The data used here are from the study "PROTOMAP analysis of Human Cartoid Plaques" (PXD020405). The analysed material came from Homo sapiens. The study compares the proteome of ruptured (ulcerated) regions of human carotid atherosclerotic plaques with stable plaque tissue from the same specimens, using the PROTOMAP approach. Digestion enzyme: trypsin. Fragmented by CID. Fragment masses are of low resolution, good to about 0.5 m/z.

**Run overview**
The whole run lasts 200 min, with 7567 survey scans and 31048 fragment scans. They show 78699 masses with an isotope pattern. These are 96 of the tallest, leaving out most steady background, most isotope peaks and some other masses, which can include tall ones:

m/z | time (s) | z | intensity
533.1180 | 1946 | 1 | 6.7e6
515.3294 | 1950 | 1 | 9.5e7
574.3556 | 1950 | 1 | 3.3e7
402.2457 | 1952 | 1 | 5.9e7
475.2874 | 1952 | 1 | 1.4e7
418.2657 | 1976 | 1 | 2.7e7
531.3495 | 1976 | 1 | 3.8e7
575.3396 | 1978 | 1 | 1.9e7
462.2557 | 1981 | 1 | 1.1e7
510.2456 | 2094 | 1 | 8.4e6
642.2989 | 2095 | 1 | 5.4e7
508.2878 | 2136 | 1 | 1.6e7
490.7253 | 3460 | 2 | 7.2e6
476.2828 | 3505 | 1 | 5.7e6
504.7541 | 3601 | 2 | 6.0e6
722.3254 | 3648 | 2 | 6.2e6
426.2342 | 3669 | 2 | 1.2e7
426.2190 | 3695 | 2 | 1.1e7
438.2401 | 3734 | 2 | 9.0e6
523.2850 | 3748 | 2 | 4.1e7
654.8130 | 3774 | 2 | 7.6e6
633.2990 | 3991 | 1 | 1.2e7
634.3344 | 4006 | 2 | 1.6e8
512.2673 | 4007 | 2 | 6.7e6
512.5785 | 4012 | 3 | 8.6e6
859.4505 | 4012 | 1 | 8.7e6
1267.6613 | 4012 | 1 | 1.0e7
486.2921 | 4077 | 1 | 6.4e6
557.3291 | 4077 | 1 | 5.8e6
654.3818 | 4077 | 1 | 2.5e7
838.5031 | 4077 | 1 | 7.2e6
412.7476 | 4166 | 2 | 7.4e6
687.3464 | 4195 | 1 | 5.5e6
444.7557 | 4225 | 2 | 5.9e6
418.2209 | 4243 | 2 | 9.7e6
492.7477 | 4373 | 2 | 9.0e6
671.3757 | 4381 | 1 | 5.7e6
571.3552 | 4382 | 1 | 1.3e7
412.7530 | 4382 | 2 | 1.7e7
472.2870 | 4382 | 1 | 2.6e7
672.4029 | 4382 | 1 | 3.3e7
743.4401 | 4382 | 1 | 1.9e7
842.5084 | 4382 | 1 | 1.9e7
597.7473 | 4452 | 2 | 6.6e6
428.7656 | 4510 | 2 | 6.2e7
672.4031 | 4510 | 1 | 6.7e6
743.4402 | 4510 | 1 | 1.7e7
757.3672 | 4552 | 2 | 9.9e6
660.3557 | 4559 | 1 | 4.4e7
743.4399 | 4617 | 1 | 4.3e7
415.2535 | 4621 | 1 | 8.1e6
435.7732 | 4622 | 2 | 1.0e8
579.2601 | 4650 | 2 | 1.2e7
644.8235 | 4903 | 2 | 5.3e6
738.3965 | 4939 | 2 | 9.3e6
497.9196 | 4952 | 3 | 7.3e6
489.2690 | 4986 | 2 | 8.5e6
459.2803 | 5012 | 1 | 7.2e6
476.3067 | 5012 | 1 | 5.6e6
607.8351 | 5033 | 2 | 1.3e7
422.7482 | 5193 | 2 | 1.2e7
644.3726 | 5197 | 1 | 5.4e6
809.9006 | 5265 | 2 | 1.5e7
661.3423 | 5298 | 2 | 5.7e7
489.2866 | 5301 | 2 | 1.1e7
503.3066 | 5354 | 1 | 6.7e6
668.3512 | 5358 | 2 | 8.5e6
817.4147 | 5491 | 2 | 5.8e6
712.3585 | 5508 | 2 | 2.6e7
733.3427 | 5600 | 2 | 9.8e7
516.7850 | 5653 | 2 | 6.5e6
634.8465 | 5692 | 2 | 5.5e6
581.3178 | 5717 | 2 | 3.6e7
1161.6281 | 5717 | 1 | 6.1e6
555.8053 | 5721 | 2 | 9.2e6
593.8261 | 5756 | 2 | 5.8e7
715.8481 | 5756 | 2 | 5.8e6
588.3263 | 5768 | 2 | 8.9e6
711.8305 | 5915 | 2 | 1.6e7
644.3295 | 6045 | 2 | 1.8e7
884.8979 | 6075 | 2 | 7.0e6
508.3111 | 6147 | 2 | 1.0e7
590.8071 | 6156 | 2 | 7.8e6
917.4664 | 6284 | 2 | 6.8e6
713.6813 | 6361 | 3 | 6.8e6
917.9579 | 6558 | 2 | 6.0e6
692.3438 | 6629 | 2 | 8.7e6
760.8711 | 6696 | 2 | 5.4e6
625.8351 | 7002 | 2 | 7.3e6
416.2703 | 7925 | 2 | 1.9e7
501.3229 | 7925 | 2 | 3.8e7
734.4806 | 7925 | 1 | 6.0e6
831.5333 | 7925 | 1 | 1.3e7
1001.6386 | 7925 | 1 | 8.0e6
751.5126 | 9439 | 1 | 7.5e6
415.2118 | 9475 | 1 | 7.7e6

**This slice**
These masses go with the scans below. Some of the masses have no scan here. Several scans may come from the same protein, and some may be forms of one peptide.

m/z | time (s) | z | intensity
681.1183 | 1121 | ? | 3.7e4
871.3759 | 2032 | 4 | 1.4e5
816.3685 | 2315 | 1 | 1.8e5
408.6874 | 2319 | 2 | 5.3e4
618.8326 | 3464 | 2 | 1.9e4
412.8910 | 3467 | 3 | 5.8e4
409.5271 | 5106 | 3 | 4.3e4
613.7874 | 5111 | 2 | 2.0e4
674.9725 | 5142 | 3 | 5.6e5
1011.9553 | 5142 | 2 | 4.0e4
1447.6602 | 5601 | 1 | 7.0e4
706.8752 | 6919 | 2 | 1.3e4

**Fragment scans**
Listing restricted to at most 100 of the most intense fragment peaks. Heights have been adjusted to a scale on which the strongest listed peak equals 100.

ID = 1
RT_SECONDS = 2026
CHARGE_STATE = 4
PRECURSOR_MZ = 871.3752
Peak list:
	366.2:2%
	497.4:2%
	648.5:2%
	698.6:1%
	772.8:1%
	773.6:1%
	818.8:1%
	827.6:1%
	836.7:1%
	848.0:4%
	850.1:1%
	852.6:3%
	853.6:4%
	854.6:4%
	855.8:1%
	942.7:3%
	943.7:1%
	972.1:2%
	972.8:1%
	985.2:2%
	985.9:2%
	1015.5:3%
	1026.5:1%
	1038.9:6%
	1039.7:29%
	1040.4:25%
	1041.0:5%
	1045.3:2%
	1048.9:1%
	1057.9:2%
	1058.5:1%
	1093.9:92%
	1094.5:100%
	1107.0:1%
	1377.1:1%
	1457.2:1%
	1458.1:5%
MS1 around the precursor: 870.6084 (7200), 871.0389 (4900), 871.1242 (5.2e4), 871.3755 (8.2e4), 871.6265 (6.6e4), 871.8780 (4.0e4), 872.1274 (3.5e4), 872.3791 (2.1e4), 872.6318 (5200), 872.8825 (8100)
Rank 1: not identified

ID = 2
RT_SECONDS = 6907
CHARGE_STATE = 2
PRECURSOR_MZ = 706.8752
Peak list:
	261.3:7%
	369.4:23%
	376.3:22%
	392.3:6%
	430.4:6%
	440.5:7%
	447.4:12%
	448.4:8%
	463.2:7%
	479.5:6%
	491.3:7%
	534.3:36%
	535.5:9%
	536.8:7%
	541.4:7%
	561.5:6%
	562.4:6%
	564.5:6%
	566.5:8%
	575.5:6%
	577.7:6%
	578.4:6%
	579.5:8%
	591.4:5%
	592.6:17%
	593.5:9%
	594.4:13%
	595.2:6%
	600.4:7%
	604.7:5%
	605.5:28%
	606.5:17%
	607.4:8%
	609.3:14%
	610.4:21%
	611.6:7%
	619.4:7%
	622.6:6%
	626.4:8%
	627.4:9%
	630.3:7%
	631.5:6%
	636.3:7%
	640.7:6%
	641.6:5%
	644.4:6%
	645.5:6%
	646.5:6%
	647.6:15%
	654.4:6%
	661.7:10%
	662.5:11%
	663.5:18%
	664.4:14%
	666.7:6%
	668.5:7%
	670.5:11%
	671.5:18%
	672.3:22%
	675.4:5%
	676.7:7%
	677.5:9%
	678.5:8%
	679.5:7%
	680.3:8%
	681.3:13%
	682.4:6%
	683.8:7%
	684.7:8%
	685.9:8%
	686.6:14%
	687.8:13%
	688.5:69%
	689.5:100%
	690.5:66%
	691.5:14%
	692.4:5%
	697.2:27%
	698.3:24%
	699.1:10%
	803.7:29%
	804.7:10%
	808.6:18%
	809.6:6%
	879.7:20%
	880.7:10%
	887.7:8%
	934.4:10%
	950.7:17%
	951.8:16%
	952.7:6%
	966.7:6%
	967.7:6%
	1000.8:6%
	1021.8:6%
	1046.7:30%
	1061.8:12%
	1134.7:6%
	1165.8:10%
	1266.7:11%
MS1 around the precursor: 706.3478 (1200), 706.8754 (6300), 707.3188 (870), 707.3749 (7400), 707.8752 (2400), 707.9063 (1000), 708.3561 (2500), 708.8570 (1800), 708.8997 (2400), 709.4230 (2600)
Rank 1: YDLAFVVASQATK
Assignment confidence: firm
Protein: IgGFc-binding protein (FCGBP, Q9Y6R7)
Marked peaks:
ion	m/z
y4	447.4
y5	534.3
y6	605.5
y8	803.7
y9	950.7
y10	1021.8
b3	392.3
b5	610.4
b7	808.6
b8	879.7
b9	966.7
b11	1165.8
b12	1266.7
y4-NH3	430.4
b2-H2O	261.3
y5 13C	535.5
b5 13C	611.6
y8 13C	804.7
b7 13C	809.6
b8 13C	880.7

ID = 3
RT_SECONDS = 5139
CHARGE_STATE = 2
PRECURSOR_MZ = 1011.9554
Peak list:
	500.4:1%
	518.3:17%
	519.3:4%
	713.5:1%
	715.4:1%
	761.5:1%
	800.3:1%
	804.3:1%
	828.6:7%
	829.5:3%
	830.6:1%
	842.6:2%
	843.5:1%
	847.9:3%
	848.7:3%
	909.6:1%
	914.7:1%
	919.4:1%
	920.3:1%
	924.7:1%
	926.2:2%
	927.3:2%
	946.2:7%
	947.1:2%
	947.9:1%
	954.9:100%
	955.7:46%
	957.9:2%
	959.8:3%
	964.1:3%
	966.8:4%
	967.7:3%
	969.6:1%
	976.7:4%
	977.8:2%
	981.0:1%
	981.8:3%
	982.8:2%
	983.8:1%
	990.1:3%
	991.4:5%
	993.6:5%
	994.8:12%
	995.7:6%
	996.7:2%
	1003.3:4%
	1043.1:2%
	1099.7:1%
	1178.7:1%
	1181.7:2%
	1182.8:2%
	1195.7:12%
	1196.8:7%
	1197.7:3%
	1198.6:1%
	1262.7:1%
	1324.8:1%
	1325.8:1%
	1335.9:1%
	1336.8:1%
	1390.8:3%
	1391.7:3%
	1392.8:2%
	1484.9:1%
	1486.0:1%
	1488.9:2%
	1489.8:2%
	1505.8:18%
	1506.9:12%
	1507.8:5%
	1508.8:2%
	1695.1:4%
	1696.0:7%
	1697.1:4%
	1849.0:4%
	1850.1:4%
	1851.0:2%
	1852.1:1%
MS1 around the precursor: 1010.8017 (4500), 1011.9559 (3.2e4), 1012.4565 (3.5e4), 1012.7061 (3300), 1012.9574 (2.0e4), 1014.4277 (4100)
Rank 1: DGRPLC(+57.02)EPC(+71.04)YQDTLER
Assignment confidence: fair
Protein: Filamin-binding LIM protein 1 (FBLIM1, Q8WUP2), if the peptide is right
Marked peaks:
ion	m/z
y4	518.3
y9	1195.7
y13	1695.1
y14²⁺	926.2
y15²⁺	954.9
b7	828.6
b11	1390.8
b12	1505.8
b15	1849.0
precursor-H2O²⁺	1003.3
y4 13C	519.3
b7 13C	829.5
y9 13C	1196.8
b11 13C	1391.7
b12 13C	1506.9
b15 13C	1850.1

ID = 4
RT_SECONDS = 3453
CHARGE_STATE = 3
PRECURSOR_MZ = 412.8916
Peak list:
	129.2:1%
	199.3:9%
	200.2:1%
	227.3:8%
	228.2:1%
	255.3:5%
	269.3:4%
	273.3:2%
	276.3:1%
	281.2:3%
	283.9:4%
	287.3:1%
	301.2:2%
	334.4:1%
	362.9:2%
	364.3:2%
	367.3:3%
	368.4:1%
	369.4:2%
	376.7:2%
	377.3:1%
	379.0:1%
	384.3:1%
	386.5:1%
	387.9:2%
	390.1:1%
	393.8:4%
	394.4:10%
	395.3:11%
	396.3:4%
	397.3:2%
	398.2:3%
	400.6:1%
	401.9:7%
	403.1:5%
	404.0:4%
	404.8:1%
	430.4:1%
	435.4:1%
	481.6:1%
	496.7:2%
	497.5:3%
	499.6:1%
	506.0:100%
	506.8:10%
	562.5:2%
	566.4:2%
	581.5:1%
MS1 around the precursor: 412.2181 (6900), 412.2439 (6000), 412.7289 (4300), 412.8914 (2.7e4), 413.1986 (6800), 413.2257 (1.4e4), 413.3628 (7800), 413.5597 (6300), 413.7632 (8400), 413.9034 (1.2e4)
Rank 1: AGFTALNASKEK
Assignment confidence: good
Protein: Ubinuclein-1 (UBN1, Q9NPG3)
Marked peaks:
ion	m/z
y7²⁺	395.3
b6²⁺	281.2

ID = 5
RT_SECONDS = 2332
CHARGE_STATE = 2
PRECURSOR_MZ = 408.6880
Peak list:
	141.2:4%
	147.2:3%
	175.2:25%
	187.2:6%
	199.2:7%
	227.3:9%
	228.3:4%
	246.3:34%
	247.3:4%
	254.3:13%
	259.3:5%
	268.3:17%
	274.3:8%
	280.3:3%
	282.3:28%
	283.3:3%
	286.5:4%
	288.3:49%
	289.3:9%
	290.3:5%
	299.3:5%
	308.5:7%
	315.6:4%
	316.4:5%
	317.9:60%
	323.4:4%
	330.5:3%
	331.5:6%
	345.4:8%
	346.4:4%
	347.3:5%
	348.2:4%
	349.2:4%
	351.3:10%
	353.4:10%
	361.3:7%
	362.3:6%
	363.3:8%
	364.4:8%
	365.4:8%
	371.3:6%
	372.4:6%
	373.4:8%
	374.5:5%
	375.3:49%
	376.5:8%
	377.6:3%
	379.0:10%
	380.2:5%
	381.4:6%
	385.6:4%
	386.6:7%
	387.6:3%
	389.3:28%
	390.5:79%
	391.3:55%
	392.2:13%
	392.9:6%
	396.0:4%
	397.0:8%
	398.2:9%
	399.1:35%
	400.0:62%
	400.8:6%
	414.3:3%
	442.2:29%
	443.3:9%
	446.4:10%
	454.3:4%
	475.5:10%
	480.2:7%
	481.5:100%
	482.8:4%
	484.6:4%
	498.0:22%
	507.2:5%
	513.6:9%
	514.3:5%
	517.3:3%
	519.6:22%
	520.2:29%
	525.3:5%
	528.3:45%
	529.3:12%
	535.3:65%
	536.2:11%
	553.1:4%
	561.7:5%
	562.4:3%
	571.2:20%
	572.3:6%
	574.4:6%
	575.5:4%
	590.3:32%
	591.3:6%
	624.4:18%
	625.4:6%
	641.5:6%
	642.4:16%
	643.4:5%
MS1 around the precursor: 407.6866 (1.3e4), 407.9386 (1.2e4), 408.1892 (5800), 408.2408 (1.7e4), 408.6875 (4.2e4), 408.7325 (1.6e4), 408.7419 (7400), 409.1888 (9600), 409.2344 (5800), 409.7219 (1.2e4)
Rank 1: (-17.03)-QAVC(+57.02)EAR
Assignment confidence: firm
Protein: Filamin-binding LIM protein 1 (FBLIM1, Q8WUP2)
Marked peaks:
ion	m/z
y1	175.2
y2	246.3
y3	375.3
y4	535.3
y4²⁺	268.3
y5²⁺	317.9
y6²⁺	353.4
b3	282.3
b4	442.2
b5	571.2
b6	642.4
y4-H2O	517.3
b6-H2O	624.4
a3	254.3
precursor-H2O²⁺	400.0
y3 13C	376.5
b4 13C	443.3
y4 13C	536.2
b5 13C	572.3
b6 13C	643.4

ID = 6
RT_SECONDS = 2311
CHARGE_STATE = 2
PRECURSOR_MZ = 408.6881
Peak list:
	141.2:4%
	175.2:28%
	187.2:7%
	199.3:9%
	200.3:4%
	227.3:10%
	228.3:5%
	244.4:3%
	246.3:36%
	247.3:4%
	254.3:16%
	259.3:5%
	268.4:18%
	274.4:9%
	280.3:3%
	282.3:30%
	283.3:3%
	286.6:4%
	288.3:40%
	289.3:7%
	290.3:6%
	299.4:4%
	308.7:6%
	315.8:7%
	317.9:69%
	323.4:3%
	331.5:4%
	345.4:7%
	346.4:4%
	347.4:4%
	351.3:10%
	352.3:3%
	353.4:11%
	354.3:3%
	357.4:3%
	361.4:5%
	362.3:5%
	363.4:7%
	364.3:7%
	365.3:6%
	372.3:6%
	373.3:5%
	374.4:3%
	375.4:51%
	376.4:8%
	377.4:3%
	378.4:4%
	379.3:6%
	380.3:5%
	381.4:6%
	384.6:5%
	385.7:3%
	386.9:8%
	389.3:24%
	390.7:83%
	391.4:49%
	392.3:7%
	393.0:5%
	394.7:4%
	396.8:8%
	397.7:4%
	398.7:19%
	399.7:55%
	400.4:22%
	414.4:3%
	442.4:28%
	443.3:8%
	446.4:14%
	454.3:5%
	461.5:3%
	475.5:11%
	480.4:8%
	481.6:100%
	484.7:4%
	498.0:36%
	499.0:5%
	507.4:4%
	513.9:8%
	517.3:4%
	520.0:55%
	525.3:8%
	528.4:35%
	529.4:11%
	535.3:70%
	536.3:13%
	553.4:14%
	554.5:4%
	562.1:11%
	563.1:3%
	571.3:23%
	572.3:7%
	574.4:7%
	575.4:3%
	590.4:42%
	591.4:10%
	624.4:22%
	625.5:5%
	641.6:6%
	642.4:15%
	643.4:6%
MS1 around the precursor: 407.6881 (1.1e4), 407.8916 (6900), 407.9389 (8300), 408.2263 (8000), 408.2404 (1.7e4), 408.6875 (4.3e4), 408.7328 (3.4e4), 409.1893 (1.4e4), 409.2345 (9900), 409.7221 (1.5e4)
Same precursor as scan 5 and at about the same time. Shared peaks include that scan's b6, y1, y2, y3, y4, y4²⁺, y5²⁺ and y6²⁺.
Rank 1: (-17.03)-QAVC(+57.02)EAR
Assignment confidence: good
Protein: Filamin-binding LIM protein 1 (FBLIM1, Q8WUP2)
Marked peaks:
ion	m/z
y1	175.2
y2	246.3
y3	375.4
y4	535.3
y4²⁺	268.4
y5²⁺	317.9
y6²⁺	353.4
b3	282.3
b4	442.4
b5	571.3
b6	642.4
y4-H2O	517.3
b5-H2O	553.4
b6-H2O	624.4
a3	254.3
precursor-H2O²⁺	399.7
y3 13C	376.4
b4 13C	443.3
y4 13C	536.3
b5-H2O 13C	554.5
b5 13C	572.3
b6 13C	643.4

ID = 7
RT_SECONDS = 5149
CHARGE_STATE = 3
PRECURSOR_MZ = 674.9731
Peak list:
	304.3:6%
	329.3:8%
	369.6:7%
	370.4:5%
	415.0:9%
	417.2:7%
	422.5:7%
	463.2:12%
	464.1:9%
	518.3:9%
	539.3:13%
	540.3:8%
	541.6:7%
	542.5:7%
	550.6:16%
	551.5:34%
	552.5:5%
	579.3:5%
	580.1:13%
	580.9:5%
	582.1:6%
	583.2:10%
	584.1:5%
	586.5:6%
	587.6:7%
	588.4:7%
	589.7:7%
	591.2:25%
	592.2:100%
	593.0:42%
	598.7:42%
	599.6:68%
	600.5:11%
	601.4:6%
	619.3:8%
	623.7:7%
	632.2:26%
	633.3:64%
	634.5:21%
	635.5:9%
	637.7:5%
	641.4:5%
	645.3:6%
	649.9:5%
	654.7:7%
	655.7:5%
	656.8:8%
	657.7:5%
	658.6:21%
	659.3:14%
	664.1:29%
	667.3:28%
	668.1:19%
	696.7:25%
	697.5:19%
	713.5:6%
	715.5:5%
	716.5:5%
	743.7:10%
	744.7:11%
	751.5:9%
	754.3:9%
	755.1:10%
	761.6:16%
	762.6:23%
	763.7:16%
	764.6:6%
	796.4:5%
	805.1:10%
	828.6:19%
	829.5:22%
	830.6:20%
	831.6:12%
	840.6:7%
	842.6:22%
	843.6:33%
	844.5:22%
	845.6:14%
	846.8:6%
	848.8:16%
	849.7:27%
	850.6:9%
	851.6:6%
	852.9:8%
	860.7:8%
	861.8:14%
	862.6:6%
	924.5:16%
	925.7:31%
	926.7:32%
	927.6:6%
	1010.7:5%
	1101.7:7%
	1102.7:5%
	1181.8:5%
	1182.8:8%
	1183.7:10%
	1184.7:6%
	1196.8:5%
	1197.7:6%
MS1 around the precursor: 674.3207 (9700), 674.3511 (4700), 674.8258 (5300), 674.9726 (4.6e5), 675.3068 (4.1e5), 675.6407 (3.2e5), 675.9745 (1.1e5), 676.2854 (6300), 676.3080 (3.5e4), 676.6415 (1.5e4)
Rank 1: DGRPLC(+71.04)EPC(+57.02)YQDTLER
Assignment confidence: fair
Protein: Filamin-binding LIM protein 1 (FBLIM1, Q8WUP2), if the peptide is right
Marked peaks:
ion	m/z
y2	304.3
y3	417.2
y4	518.3
y5	633.3
y7	924.5
y9²⁺	591.2
y14²⁺	925.7
b3	329.3
b5	539.3
b6	713.5
b7	842.6
b9²⁺	550.6
b10²⁺	632.2
b14²⁺	860.7
y5 13C	634.5

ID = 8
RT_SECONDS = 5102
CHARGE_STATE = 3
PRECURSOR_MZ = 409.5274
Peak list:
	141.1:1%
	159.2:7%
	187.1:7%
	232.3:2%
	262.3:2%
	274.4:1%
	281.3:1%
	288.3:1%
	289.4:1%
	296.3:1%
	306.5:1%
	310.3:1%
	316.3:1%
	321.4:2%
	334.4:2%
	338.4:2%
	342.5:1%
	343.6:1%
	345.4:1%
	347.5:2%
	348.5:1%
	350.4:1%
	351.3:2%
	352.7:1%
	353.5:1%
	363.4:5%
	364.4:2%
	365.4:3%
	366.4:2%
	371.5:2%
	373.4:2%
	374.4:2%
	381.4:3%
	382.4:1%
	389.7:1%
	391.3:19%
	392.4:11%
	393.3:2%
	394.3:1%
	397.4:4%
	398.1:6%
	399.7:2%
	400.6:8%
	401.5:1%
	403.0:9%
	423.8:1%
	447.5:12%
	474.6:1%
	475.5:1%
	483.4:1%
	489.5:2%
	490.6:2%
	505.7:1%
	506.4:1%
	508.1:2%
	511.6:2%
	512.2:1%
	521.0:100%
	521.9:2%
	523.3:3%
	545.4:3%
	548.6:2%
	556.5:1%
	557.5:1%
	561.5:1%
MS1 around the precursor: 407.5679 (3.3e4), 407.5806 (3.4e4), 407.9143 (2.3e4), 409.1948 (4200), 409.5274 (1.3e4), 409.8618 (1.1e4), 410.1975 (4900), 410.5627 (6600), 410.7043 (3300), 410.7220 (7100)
Rank 1: DAFKIEC(+57.02)MGR
Assignment confidence: firm
Protein: Filamin-binding LIM protein 1 (FBLIM1, Q8WUP2)
Marked peaks:
ion	m/z
y2	232.3
y3	363.4
y4	523.3
y7²⁺	447.5
y8²⁺	521.0
b2	187.1
a2	159.2

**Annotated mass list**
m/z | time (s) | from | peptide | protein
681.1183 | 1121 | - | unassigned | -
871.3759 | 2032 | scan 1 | unassigned | -
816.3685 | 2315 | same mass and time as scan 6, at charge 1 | (-17.03)-QAVC(+57.02)EAR | FBLIM1
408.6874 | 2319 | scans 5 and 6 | (-17.03)-QAVC(+57.02)EAR | FBLIM1
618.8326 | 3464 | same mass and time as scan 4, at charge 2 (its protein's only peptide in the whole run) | AGFTALNASKEK | UBN1 (rests on one peptide)
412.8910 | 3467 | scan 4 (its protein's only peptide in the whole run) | AGFTALNASKEK | UBN1 (rests on one peptide)
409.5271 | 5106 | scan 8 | DAFKIEC(+57.02)MGR | FBLIM1
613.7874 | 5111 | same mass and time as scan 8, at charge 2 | DAFKIEC(+57.02)MGR | FBLIM1
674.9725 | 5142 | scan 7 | DGRPLC(+71.04)EPC(+57.02)YQDTLER (uncertain) | FBLIM1, if the peptide is right
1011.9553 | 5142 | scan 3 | DGRPLC(+57.02)EPC(+71.04)YQDTLER (uncertain) | FBLIM1, if the peptide is right
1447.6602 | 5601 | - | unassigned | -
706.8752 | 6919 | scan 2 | YDLAFVVASQATK | FCGBP

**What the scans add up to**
- Scans 5, 6 and 8: 2 peptides of Filamin-binding LIM protein 1 (FBLIM1, Q8WUP2). These scans cover residues 32-38 and 317-326 of its 373 residues. Scans 3 and 7 may belong here too.